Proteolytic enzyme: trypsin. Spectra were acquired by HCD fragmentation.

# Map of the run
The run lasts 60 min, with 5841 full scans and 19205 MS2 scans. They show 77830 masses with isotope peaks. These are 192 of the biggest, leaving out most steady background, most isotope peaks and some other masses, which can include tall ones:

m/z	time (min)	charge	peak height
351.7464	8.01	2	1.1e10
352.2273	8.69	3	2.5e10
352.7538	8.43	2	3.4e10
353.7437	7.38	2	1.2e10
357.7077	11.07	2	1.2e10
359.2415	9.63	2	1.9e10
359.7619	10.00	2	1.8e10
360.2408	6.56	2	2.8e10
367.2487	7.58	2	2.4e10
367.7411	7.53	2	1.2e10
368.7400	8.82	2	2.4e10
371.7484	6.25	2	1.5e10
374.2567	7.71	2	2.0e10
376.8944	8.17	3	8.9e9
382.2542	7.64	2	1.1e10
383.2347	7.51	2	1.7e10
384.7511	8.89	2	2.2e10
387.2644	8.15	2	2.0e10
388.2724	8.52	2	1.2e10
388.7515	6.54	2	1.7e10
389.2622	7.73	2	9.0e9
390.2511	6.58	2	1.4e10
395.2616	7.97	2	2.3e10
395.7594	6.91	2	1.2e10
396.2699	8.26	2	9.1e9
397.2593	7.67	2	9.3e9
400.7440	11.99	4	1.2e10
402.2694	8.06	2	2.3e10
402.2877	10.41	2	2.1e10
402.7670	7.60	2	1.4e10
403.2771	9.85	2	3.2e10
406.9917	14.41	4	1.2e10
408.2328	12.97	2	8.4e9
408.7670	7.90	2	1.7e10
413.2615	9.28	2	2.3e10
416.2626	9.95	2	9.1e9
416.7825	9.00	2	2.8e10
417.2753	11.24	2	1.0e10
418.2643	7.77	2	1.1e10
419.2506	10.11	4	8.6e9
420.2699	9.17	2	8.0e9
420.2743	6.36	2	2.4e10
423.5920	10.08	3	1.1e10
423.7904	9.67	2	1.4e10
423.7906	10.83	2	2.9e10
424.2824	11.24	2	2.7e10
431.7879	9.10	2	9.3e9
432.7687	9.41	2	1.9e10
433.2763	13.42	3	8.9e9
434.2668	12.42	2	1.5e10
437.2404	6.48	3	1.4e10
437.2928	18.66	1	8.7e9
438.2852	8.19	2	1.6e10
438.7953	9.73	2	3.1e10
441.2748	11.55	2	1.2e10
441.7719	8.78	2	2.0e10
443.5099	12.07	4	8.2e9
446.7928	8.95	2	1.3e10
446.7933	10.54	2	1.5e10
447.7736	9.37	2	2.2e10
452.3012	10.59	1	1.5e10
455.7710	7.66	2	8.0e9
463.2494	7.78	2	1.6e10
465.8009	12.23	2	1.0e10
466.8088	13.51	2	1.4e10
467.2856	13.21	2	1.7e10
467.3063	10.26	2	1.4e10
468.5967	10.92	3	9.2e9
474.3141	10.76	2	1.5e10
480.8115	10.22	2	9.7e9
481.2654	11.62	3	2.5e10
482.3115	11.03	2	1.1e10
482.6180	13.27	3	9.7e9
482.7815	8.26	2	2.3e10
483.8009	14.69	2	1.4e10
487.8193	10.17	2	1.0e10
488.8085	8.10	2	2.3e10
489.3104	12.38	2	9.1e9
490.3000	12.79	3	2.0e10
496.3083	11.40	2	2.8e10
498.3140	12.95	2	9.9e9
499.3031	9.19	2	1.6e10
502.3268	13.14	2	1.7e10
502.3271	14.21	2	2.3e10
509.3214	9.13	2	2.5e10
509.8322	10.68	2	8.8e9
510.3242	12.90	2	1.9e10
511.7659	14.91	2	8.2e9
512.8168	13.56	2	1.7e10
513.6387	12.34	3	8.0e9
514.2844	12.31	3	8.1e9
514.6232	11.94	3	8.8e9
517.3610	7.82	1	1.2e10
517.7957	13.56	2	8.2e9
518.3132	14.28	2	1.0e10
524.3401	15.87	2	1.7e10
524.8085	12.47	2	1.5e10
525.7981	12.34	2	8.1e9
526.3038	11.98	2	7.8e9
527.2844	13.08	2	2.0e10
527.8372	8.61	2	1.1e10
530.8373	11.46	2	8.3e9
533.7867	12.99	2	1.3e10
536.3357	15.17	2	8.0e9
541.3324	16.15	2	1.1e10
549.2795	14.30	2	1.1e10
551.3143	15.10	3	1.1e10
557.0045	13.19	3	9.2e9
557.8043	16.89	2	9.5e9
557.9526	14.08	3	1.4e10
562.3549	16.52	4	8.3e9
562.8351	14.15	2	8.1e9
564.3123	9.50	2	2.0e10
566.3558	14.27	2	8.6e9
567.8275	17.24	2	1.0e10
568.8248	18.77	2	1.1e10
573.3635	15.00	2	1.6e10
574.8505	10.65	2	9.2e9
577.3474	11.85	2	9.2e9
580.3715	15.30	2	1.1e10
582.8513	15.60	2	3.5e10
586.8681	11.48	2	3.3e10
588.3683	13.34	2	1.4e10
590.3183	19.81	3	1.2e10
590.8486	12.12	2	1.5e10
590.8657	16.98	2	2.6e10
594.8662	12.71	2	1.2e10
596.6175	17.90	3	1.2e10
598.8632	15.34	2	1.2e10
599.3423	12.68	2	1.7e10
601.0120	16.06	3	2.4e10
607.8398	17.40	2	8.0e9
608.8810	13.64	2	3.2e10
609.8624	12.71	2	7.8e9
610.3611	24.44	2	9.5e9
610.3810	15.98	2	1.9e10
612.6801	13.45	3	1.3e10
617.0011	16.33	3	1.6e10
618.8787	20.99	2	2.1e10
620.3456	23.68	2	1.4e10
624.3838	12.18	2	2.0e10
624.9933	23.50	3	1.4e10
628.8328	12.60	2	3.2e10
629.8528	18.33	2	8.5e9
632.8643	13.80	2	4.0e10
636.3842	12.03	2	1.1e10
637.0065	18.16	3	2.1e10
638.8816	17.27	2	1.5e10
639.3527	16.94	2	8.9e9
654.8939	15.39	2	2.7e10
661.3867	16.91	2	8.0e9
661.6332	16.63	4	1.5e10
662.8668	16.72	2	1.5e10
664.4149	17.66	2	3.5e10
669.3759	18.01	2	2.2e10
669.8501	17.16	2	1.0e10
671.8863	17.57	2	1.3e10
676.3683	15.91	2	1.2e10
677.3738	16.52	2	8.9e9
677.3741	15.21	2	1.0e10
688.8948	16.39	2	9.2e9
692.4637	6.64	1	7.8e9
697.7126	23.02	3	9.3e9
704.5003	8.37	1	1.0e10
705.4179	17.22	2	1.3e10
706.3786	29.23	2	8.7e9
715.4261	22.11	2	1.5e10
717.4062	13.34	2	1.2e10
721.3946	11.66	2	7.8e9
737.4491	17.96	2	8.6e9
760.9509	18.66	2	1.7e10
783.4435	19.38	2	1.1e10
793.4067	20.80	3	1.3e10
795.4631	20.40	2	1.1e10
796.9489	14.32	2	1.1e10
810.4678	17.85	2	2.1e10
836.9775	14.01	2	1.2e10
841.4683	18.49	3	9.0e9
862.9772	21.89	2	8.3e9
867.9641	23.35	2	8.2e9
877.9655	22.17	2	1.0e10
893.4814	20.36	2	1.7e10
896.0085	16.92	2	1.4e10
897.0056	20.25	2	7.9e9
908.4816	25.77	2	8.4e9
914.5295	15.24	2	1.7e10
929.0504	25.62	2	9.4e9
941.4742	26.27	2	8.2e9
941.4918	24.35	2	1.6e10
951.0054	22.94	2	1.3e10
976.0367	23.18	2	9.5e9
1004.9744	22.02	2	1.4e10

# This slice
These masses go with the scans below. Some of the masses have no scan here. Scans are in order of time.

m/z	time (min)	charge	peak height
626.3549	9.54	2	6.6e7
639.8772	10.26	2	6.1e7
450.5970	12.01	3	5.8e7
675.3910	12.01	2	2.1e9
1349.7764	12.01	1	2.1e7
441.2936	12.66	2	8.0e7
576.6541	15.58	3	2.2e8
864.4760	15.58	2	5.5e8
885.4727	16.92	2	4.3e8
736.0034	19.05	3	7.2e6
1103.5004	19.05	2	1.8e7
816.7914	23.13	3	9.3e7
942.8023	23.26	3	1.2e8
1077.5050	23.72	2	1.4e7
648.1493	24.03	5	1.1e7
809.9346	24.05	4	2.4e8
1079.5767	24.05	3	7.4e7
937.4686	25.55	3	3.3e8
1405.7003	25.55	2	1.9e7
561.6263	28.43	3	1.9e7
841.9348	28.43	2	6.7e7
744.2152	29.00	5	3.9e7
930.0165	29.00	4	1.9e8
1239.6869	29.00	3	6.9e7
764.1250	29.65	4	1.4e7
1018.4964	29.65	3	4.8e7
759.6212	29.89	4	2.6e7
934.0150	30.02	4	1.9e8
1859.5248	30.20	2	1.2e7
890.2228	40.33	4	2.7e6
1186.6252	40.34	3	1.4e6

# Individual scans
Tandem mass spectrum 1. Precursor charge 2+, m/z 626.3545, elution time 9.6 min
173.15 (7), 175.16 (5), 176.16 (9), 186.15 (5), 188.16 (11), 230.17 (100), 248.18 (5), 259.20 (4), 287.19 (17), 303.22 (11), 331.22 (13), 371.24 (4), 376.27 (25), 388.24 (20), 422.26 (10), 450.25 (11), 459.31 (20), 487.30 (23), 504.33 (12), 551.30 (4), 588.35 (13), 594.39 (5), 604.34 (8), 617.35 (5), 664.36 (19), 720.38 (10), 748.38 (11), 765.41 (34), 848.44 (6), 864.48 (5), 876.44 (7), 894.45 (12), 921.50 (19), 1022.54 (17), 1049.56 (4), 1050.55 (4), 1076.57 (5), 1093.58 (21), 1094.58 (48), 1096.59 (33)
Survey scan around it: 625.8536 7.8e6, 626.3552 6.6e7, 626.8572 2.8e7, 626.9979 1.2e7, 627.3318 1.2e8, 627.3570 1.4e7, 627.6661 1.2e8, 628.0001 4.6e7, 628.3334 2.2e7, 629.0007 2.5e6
Likeliest peptide: (tmt)-TGVTC(cam)QK(tmt)
Probability correct: 99%
Identified fragments: 376.27 (y1+), 504.33 (y2+), 664.36 (y3+), 765.41 (y4+), 864.48 (y5+), 921.50 (y6+), 331.22 (b1+), 388.24 (b2+), 487.30 (b3+), 588.35 (b4+), 748.38 (b5+), 876.44 (b6+), 303.22 (a1+), 459.31 (a3+), 720.38 (a5+), 848.44 (a6+), 617.35 (p-H2O++), 230.17 (cleaved tag)

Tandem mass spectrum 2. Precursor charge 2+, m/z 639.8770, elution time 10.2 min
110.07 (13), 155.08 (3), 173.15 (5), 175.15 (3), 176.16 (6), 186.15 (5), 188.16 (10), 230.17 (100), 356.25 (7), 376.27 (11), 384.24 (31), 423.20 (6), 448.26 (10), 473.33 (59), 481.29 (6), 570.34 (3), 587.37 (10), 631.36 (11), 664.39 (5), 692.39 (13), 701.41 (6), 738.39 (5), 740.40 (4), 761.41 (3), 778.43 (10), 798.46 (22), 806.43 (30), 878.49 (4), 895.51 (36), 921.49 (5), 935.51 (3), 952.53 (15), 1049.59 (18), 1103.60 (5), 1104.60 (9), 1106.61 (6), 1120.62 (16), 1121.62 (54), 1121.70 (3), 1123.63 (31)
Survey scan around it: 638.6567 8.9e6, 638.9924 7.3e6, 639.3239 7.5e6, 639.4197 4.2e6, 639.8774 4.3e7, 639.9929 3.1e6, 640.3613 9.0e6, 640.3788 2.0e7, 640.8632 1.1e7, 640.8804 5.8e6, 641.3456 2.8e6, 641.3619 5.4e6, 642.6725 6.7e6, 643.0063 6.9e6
Likeliest peptide: (tmt)-PGPPNNPK(tmt)
Probability correct: 99%
Identified fragments: 376.27 (y1+), 473.33 (y2+), 587.37 (y3+), 701.41 (y4+), 798.46 (y5+), 895.51 (y6+), 448.26 (y6++), 952.53 (y7+), 384.24 (b2+), 481.29 (b3+), 692.39 (b5+), 806.43 (b6+), 570.34 (y3-NH3+), 878.49 (y6-NH3+), 935.51 (y7-NH3+), 356.25 (a2+), 664.39 (a5+), 778.43 (a6+), 631.36 (p-NH3++), 155.08 (int(GP)), 423.20 (int(PPNN)), 230.17 (cleaved tag)

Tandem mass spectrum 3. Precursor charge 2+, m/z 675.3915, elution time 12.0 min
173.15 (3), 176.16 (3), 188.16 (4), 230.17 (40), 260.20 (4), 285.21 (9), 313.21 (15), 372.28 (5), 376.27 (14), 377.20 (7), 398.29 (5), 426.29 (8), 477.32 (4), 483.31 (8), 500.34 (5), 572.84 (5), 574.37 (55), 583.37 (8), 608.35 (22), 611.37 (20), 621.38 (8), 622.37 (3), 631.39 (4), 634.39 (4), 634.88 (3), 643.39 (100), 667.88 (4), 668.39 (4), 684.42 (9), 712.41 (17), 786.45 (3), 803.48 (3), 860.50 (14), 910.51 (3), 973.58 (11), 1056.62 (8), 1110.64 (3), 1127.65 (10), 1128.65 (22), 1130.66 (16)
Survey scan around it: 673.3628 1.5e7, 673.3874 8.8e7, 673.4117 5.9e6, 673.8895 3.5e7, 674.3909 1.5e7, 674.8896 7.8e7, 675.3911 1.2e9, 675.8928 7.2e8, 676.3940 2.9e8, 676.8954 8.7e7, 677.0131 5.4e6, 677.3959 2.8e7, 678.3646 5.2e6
Likeliest peptide: (tmt)-M(ox)LGQTPTK(tmt)
Probability correct: 99%
Identified fragments: 376.27 (y1+), 477.32 (y2+), 574.37 (y3+), 803.48 (y5+), 860.50 (y6+), 973.58 (y7+), 377.20 (b1+), 786.45 (y5-NH3+), 426.29 (b2-CH4SO+), 483.31 (b3-CH4SO+), 611.37 (b4-CH4SO+), 712.41 (b5-CH4SO+), 910.51 (b7-CH4SO+), 643.39 (p-CH4SO++), 230.17 (cleaved tag)

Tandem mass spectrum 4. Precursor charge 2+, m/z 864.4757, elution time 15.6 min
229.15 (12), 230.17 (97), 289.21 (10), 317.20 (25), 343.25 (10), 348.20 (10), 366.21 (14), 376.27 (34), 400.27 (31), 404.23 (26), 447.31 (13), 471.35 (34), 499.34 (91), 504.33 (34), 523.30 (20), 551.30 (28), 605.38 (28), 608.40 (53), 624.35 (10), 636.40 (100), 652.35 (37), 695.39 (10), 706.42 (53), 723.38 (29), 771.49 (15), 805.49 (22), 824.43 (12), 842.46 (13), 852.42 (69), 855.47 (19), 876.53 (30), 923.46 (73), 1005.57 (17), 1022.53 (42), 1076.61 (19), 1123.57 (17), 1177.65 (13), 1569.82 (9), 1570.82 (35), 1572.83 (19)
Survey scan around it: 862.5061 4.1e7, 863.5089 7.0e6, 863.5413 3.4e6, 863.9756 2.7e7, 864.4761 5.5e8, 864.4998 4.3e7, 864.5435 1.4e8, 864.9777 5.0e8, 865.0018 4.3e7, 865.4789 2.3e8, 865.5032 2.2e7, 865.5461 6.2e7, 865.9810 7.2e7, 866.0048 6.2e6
Likeliest peptide: (tmt)-SSFTAEAVTTGAK(tmt)
Probability correct: 99%
Identified fragments: 376.27 (y1+), 447.31 (y2+), 504.33 (y3+), 605.38 (y4+), 706.42 (y5+), 805.49 (y6+), 876.53 (y7+), 1005.57 (y8+), 1076.61 (y9+), 1177.65 (y10+), 317.20 (b1+), 404.23 (b2+), 551.30 (b3+), 652.35 (b4+), 723.38 (b5+), 852.42 (b6+), 923.46 (b7+), 1022.53 (b8+), 1123.57 (b9+), 289.21 (a1+), 523.30 (a3+), 624.35 (a4+), 695.39 (a5+), 824.43 (a6+), 855.47 (p-H2O++), 230.17 (cleaved tag)

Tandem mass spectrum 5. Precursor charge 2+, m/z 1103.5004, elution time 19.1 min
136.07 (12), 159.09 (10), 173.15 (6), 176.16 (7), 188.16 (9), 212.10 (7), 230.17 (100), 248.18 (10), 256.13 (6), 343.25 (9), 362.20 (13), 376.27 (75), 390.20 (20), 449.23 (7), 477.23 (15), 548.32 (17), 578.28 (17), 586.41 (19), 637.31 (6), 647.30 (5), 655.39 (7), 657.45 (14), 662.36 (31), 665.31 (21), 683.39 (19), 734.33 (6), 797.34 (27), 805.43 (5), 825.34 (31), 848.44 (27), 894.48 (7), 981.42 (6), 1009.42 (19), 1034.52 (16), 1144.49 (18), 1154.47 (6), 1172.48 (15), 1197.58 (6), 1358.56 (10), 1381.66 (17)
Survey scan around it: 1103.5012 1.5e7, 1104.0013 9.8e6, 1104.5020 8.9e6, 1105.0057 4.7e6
Likeliest peptide: (tmt)-C(cam)STSC(cam)PSYWWNGDK(tmt)
Probability correct: 99%
Identified fragments: 376.27 (y1+), 548.32 (y3+), 662.36 (y4+), 848.44 (y5+), 1034.52 (y6+), 1197.58 (y7+), 1381.66 (y9+), 390.20 (b1+), 477.23 (b2+), 578.28 (b3+), 665.31 (b4+), 825.34 (b5+), 1009.42 (b7+), 1172.48 (b8+), 1358.56 (b9+), 647.30 (b4-H2O+), 1154.47 (b8-H2O+), 362.20 (a1+), 449.23 (a2+), 637.31 (a4+), 797.34 (a5+), 981.42 (a7+), 1144.49 (a8+), 136.07 (Imm-Y), 159.09 (Imm-W), 230.17 (cleaved tag)

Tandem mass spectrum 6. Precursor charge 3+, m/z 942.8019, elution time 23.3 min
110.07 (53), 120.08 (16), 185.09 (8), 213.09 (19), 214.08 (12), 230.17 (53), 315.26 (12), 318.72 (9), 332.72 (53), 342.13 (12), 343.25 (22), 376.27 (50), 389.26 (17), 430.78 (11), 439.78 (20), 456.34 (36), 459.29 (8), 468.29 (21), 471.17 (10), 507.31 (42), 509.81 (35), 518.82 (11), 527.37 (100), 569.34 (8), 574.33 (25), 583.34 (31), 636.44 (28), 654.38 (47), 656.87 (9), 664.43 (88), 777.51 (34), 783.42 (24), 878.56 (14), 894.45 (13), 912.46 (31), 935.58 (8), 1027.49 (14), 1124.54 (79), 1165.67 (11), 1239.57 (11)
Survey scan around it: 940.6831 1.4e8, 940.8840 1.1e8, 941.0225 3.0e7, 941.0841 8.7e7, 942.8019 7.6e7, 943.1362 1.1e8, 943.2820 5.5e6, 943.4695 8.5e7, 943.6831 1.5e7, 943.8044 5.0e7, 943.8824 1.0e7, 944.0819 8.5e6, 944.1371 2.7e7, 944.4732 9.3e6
Likeliest peptide: (tmt)-ILAHLTGTEFM(ox)QDPDEEFMK(tmt)
Probability correct: 99%
Identified fragments: 376.27 (y1+), 507.31 (y2+), 654.38 (y3+), 783.42 (y4+), 912.46 (y5+), 1027.49 (y6+), 1124.54 (y7+), 1239.57 (y8+), 343.25 (b1+), 456.34 (b2+), 527.37 (b3+), 664.43 (b4+), 332.72 (b4++), 777.51 (b5+), 389.26 (b5++), 878.56 (b6+), 439.78 (b6++), 935.58 (b7+), 468.29 (b7++), 518.82 (b8++), 1165.67 (b9+), 583.34 (b9++), 656.87 (b10++), 894.45 (y5-H2O+), 430.78 (b6-H2O++), 459.29 (b7-H2O++), 509.81 (b8-H2O++), 574.33 (b9-H2O++), 315.26 (a1+), 636.44 (a4+), 185.09 (int(DP-CO)), 213.09 (int(DP)), 342.13 (int(PDE)), 471.17 (int(PDEE)), 110.07 (Imm-H), 120.08 (Imm-F), 230.17 (cleaved tag)

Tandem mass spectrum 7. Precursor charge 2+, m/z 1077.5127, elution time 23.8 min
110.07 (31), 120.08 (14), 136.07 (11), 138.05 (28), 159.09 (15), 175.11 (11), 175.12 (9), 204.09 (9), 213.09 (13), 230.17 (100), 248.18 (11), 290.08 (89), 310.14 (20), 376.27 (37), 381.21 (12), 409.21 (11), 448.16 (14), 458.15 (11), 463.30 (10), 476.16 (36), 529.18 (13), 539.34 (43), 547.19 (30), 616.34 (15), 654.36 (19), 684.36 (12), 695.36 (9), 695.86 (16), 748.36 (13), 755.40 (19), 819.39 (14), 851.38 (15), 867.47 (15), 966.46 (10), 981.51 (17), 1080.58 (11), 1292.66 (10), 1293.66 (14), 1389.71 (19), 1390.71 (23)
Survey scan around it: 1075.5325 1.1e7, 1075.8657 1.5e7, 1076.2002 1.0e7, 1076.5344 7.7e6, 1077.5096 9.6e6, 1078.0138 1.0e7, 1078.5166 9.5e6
Likeliest peptide: (tmt)-YGGMFC(cam)NVEGAFESK(tmt)
Probability correct: 60%
Identified fragments: 376.27 (y1+), 463.30 (y2+), 867.47 (y6+), 120.08 (Imm-F), 136.07 (Imm-Y), 230.17 (cleaved tag)

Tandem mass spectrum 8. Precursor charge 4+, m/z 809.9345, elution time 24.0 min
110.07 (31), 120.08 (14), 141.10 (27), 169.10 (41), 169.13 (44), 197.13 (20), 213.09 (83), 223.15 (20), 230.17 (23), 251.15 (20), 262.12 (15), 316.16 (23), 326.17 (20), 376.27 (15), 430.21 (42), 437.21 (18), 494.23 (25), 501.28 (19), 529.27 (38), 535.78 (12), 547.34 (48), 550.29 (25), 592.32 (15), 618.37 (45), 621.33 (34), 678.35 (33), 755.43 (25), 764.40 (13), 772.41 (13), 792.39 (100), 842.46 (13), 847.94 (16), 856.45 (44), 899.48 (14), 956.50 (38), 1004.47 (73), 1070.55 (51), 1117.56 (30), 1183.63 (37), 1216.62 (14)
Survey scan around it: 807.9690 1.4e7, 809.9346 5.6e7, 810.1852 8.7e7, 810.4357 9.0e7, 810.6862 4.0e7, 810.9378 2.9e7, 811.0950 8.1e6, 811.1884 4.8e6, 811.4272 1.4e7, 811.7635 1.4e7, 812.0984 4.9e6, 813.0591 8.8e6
Likeliest peptide: HIADLAGNPDLVLPVPAFNVINGGSHAGNK(tmt)
Probability correct: 99%
Identified fragments: 376.27 (y1+), 547.34 (y3+), 618.37 (y4+), 755.43 (y5+), 842.46 (y6+), 899.48 (y7+), 956.50 (y8+), 1070.55 (y9+), 535.78 (y9++), 1183.63 (y10+), 592.32 (y10++), 772.41 (y13++), 856.45 (y15++), 251.15 (b2+), 437.21 (b4+), 550.29 (b5+), 621.33 (b6+), 678.35 (b7+), 792.39 (b8+), 1004.47 (b10+), 1117.56 (b11+), 1216.62 (b12+), 847.94 (y15-NH3++), 494.23 (b10-NH3++), 223.15 (a2+), 764.40 (a8+), 141.10 (int(PA-CO)), 169.10 (int(PA)), 169.13 (int(PV-CO)), 197.13 (int(PV)), 213.09 (int(PD)), 262.12 (int(FN)), 316.16 (int(PAF)), 326.17 (int(PDL)), 430.21 (int(PAFN)), 529.27 (int(PAFNV)), 110.07 (Imm-H), 120.08 (Imm-F), 230.17 (cleaved tag)

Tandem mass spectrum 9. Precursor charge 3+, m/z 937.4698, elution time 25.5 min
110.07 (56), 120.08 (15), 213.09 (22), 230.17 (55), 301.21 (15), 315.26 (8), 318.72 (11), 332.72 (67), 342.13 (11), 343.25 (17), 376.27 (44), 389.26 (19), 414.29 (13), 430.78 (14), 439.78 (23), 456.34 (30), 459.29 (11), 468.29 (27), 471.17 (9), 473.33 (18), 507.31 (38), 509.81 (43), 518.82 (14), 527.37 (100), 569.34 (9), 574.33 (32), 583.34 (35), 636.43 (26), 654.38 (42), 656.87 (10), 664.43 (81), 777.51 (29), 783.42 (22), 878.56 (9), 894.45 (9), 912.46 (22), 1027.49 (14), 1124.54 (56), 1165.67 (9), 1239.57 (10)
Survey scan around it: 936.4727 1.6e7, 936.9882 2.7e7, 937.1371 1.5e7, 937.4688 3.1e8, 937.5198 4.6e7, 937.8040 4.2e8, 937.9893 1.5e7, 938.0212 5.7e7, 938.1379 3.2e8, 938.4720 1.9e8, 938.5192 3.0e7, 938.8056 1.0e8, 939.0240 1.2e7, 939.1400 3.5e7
Relative to scan 6, this peptide measures about 16.00 Da lighter. Shared peaks include scan 6's y1+, y2+, y3+, y4+, y5+, y6+, y7+ and y8+.
Likeliest peptide: (tmt)-ILAHLTGTEFMQDPDEEFMK(tmt)
Probability correct: 99%
Identified fragments: 376.27 (y1+), 507.31 (y2+), 654.38 (y3+), 783.42 (y4+), 912.46 (y5+), 1027.49 (y6+), 1124.54 (y7+), 1239.57 (y8+), 343.25 (b1+), 456.34 (b2+), 527.37 (b3+), 664.43 (b4+), 332.72 (b4++), 777.51 (b5+), 389.26 (b5++), 878.56 (b6+), 439.78 (b6++), 468.29 (b7++), 518.82 (b8++), 1165.67 (b9+), 583.34 (b9++), 656.87 (b10++), 894.45 (y5-H2O+), 430.78 (b6-H2O++), 459.29 (b7-H2O++), 509.81 (b8-H2O++), 574.33 (b9-H2O++), 315.26 (a1+), 636.43 (a4+), 213.09 (int(DP)), 342.13 (int(PDE)), 471.17 (int(PDEE)), 110.07 (Imm-H), 120.08 (Imm-F), 230.17 (cleaved tag)

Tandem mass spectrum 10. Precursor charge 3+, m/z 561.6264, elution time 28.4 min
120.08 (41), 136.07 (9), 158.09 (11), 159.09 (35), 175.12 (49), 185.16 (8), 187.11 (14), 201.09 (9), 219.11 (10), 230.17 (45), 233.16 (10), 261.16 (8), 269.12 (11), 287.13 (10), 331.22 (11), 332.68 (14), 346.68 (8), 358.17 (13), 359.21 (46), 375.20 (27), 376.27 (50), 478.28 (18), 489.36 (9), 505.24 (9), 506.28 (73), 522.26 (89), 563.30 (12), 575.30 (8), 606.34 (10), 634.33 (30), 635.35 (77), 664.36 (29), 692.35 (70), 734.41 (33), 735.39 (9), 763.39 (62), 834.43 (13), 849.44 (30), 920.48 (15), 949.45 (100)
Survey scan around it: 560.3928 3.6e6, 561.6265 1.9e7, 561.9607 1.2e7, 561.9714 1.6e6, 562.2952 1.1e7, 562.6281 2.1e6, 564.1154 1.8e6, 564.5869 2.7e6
Likeliest peptide: (tmt)-EFWAADVIFAER
Probability correct: 99%
Identified fragments: 175.12 (y1+), 375.20 (y3+), 522.26 (y4+), 635.35 (y5+), 734.41 (y6+), 849.44 (y7+), 920.48 (y8+), 359.21 (b1+), 506.28 (b2+), 692.35 (b3+), 763.39 (b4+), 834.43 (b5+), 949.45 (b6+), 158.09 (y1-NH3+), 287.13 (y2-NH3+), 358.17 (y3-NH3+), 505.24 (y4-NH3+), 331.22 (a1+), 478.28 (a2+), 664.36 (a3+), 735.39 (a4+), 201.09 (int(AE)), 219.11 (int(FA)), 233.16 (int(IF-CO)), 261.16 (int(IF)), 120.08 (Imm-F), 159.09 (Imm-W), 230.17 (cleaved tag)

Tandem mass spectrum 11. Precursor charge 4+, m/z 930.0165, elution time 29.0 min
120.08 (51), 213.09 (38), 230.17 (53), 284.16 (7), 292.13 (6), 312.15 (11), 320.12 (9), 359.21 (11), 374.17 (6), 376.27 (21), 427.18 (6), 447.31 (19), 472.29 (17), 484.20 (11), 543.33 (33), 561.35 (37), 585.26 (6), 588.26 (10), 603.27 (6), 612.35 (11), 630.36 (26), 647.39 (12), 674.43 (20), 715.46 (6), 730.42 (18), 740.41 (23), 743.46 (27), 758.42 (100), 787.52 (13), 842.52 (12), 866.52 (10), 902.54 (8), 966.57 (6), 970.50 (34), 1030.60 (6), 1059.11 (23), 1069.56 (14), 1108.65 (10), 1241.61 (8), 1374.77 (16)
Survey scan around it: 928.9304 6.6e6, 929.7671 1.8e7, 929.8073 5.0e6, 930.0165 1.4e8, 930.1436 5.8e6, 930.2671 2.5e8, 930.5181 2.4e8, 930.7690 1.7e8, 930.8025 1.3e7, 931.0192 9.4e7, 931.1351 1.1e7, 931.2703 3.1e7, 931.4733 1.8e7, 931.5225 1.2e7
Likeliest peptide: (tmt)-ELASQPDVDGFLVGGASLK(tmt)PEFVDIINAK(tmt)
Probability correct: 99%
Identified fragments: 376.27 (y1+), 447.31 (y2+), 561.35 (y3+), 674.43 (y4+), 787.52 (y5+), 902.54 (y6+), 1374.77 (y10+), 866.52 (y11++), 966.57 (y13++), 1030.60 (y15++), 1059.11 (y16++), 1108.65 (y17++), 359.21 (b1+), 472.29 (b2+), 543.33 (b3+), 630.36 (b4+), 758.42 (b5+), 970.50 (b7+), 1069.56 (b8+), 1241.61 (b10+), 612.35 (b4-H2O+), 740.41 (b5-H2O+), 730.42 (a5+), 213.09 (int(PD)), 312.15 (int(PDV)), 320.12 (int(DGF)), 374.17 (int(PEF)), 427.18 (int(PDVD)), 484.20 (int(PDVDG)), 588.26 (int(PEFVD)), 120.08 (Imm-F), 230.17 (cleaved tag)

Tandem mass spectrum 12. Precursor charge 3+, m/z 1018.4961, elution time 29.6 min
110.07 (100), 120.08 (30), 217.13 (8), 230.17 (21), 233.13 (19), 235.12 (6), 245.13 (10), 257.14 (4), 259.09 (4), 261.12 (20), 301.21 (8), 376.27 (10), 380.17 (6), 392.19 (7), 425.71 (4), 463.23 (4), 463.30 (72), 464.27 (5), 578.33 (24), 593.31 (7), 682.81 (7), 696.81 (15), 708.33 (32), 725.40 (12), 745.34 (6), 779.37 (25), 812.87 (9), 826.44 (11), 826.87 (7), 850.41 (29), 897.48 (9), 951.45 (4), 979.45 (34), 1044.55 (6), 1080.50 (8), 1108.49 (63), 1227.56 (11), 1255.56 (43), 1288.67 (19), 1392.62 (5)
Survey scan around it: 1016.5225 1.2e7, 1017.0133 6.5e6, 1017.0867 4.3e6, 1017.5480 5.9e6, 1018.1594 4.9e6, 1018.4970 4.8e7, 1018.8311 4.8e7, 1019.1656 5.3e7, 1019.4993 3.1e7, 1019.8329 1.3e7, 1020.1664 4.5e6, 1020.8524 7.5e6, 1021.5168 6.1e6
Likeliest peptide: (tmt)-AYEDAAEEFHPYIPFFATFDSK(tmt)
Probability correct: 99%
Identified fragments: 376.27 (y1+), 463.30 (y2+), 578.33 (y3+), 725.40 (y4+), 826.44 (y5+), 897.48 (y6+), 1044.55 (y7+), 1288.67 (y9+), 301.21 (b1+), 464.27 (b2+), 593.31 (b3+), 708.33 (b4+), 779.37 (b5+), 850.41 (b6+), 979.45 (b7+), 1108.49 (b8+), 1255.56 (b9+), 1392.62 (b10+), 696.81 (b10++), 745.34 (b11++), 826.87 (b12++), 951.45 (a7+), 1080.50 (a8+), 1227.56 (a9+), 217.13 (int(PF-CO)), 233.13 (int(PY-CO)), 235.12 (int(HP)), 245.13 (int(PF)), 259.09 (int(EE)), 261.12 (int(PY)), 392.19 (int(PFF)), 463.23 (int(PFFA)), 110.07 (Imm-H), 120.08 (Imm-F), 230.17 (cleaved tag)

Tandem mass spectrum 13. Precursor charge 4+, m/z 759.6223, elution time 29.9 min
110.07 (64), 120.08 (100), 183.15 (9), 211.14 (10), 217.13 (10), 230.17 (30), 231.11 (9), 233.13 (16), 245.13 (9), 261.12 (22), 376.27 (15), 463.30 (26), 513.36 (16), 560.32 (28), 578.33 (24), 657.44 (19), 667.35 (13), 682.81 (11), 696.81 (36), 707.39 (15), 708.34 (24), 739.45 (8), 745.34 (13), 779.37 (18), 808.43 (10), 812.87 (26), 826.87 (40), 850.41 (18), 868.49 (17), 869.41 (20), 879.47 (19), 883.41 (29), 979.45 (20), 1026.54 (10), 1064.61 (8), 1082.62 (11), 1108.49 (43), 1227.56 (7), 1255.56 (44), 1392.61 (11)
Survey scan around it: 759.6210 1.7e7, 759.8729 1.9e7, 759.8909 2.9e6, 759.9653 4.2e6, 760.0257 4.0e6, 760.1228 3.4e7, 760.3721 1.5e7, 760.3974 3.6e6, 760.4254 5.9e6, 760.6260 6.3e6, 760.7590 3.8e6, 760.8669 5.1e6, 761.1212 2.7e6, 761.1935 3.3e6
Against scan 12, this peptide measures about 18.01 Da lighter. Recurring here: that scan's b8+, b9+, b10+, b10++, b11++, b12++, y1+ and y2+. Moved by the same mass: scan 12's y3+ to 560.32, y4+ to 707.39, y5+ to 808.43, y6+ to 879.47, y7+ to 1026.54.
Likeliest peptide: (tmt)-AYEDAAEEFHPYIPFFATFD(-h2o)SK(tmt)
Probability correct: 70%
Other contenders: (tmt)-AYEDAAEEFHPYIPFFAT(-h2o)FDSK(tmt) (15%)
Identified fragments (top candidate): 376.27 (y1+), 463.30 (y2+), 560.32 (y3+), 707.39 (y4+), 808.43 (y5+), 879.47 (y6+), 1026.54 (y7+), 708.34 (b4+), 779.37 (b5+), 850.41 (b6+), 979.45 (b7+), 1108.49 (b8+), 1255.56 (b9+), 1392.61 (b10+), 696.81 (b10++), 745.34 (b11++), 826.87 (b12++), 883.41 (b13++), 1227.56 (a9+), 183.15 (int(IP-CO)), 211.14 (int(IP)), 217.13 (int(PF-CO)), 233.13 (int(PY-CO)), 245.13 (int(PF)), 261.12 (int(PY)), 110.07 (Imm-H), 120.08 (Imm-F), 230.17 (cleaved tag)

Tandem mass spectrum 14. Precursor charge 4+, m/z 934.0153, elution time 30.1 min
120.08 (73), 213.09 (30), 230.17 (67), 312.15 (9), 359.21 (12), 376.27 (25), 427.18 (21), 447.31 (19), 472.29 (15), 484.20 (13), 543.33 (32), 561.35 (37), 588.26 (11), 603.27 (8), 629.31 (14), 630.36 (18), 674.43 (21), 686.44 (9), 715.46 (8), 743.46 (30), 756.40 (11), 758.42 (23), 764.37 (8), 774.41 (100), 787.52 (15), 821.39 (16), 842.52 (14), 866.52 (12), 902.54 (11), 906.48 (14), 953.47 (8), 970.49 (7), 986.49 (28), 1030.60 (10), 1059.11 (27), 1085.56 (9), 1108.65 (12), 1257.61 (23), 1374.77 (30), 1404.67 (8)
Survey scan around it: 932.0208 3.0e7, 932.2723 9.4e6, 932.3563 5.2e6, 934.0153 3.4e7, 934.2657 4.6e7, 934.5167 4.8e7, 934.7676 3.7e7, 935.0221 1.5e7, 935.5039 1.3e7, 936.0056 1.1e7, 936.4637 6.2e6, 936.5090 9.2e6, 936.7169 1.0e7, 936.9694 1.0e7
Likeliest peptide: (tmt)-ELASQP(ox)DVDGFLVGGASLK(tmt)PEFVDIINAK(tmt)
Probability correct: 35%
Identified fragments: 376.27 (y1+), 447.31 (y2+), 561.35 (y3+), 674.43 (y4+), 787.52 (y5+), 902.54 (y6+), 1374.77 (y10+), 866.52 (y11++), 1030.60 (y15++), 1059.11 (y16++), 1108.65 (y17++), 359.21 (b1+), 472.29 (b2+), 543.33 (b3+), 630.36 (b4+), 758.42 (b5+), 986.49 (b7+), 1085.56 (b8+), 1257.61 (b10+), 1404.67 (b11+), 588.26 (int(PEFVD)), 120.08 (Imm-F), 230.17 (cleaved tag)

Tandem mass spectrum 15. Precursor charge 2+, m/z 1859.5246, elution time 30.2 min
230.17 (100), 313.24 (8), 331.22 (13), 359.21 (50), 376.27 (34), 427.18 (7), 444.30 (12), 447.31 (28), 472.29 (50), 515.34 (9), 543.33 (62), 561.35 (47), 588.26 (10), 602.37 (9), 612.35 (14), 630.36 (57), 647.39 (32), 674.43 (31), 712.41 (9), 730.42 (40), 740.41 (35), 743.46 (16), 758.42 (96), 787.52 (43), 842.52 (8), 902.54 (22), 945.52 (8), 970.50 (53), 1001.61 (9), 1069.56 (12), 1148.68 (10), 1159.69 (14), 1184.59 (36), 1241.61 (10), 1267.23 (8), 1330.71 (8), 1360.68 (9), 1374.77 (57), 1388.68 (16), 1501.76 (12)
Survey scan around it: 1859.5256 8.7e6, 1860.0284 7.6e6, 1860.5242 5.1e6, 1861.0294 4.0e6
Likeliest peptide: (tmt)-ELASQPDVDGFLVGGASLK(tmt)PEFVDIINAK(tmt) selected as M+1
Probability correct: 99%
Identified fragments: 376.27 (y1+), 447.31 (y2+), 561.35 (y3+), 674.43 (y4+), 787.52 (y5+), 902.54 (y6+), 1001.61 (y7+), 1148.68 (y8+), 1374.77 (y10+), 1267.23 (y20++), 359.21 (b1+), 472.29 (b2+), 543.33 (b3+), 630.36 (b4+), 758.42 (b5+), 970.50 (b7+), 1069.56 (b8+), 1184.59 (b9+), 1241.61 (b10+), 1388.68 (b11+), 1501.76 (b12+), 612.35 (b4-H2O+), 740.41 (b5-H2O+), 331.22 (a1+), 444.30 (a2+), 515.34 (a3+), 602.37 (a4+), 730.42 (a5+), 1360.68 (a11+), 427.18 (int(PDVD)), 588.26 (int(PEFVD)), 230.17 (cleaved tag)

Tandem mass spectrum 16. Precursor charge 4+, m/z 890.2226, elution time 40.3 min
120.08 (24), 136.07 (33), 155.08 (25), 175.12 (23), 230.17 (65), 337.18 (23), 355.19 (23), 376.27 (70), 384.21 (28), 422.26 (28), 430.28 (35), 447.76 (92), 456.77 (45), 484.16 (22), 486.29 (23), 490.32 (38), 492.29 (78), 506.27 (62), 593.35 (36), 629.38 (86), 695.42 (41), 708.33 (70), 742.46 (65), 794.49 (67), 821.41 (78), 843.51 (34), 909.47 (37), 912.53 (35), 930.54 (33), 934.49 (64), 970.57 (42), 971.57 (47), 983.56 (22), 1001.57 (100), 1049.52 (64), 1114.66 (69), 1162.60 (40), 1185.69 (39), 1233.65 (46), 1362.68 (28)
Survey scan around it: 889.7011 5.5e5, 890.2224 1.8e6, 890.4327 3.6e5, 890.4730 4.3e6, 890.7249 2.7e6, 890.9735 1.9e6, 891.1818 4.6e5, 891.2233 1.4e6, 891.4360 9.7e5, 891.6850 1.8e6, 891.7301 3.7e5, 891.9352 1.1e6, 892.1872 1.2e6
Likeliest peptide: (tmt)-ITGQLTSAIAQQEDVAVQLEALDILSDMLSR
Probability correct: 99%
Identified fragments: 175.12 (y1+), 506.27 (y4+), 708.33 (y6+), 821.41 (y7+), 934.49 (y8+), 1049.52 (y9+), 1162.60 (y10+), 1233.65 (y11+), 1362.68 (y12+), 629.38 (b4+), 742.46 (b5+), 843.51 (b6+), 930.54 (b7+), 1001.57 (b8+), 1114.66 (b9+), 1185.69 (b10+), 912.53 (b7-H2O+), 983.56 (b8-H2O+), 230.17 (cleaved tag)

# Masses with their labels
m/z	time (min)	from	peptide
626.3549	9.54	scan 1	(tmt)-TGVTC(cam)QK(tmt)
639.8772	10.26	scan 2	(tmt)-PGPPNNPK(tmt)
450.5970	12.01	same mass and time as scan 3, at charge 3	(tmt)-M(ox)LGQTPTK(tmt)
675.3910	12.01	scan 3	(tmt)-M(ox)LGQTPTK(tmt)
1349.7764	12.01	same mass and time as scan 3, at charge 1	(tmt)-M(ox)LGQTPTK(tmt)
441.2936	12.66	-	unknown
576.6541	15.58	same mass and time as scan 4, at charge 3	(tmt)-SSFTAEAVTTGAK(tmt)
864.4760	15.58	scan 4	(tmt)-SSFTAEAVTTGAK(tmt)
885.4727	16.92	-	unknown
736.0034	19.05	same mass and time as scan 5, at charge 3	(tmt)-C(cam)STSC(cam)PSYWWNGDK(tmt)
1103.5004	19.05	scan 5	(tmt)-C(cam)STSC(cam)PSYWWNGDK(tmt)
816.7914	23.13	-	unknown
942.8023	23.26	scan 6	(tmt)-ILAHLTGTEFM(ox)QDPDEEFMK(tmt)
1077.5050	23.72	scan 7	(tmt)-YGGMFC(cam)NVEGAFESK(tmt) (uncertain)
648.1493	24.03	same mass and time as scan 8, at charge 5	HIADLAGNPDLVLPVPAFNVINGGSHAGNK(tmt)
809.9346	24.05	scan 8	HIADLAGNPDLVLPVPAFNVINGGSHAGNK(tmt)
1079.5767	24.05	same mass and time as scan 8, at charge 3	HIADLAGNPDLVLPVPAFNVINGGSHAGNK(tmt)
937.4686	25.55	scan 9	(tmt)-ILAHLTGTEFMQDPDEEFMK(tmt)
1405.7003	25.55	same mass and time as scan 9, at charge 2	(tmt)-ILAHLTGTEFMQDPDEEFMK(tmt)
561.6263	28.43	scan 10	(tmt)-EFWAADVIFAER
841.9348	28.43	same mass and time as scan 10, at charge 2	(tmt)-EFWAADVIFAER
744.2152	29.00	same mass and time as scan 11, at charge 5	(tmt)-ELASQPDVDGFLVGGASLK(tmt)PEFVDIINAK(tmt)
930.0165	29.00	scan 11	(tmt)-ELASQPDVDGFLVGGASLK(tmt)PEFVDIINAK(tmt)
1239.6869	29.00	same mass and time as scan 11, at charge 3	(tmt)-ELASQPDVDGFLVGGASLK(tmt)PEFVDIINAK(tmt)
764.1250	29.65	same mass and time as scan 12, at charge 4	(tmt)-AYEDAAEEFHPYIPFFATFDSK(tmt)
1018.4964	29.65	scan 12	(tmt)-AYEDAAEEFHPYIPFFATFDSK(tmt)
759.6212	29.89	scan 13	(tmt)-AYEDAAEEFHPYIPFFATFD(-h2o)SK(tmt) (site uncertain)
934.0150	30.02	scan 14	(tmt)-ELASQP(ox)DVDGFLVGGASLK(tmt)PEFVDIINAK(tmt) (only a guess)
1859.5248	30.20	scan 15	(tmt)-ELASQPDVDGFLVGGASLK(tmt)PEFVDIINAK(tmt) selected as M+1
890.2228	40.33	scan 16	(tmt)-ITGQLTSAIAQQEDVAVQLEALDILSDMLSR
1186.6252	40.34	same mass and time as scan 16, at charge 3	(tmt)-ITGQLTSAIAQQEDVAVQLEALDILSDMLSR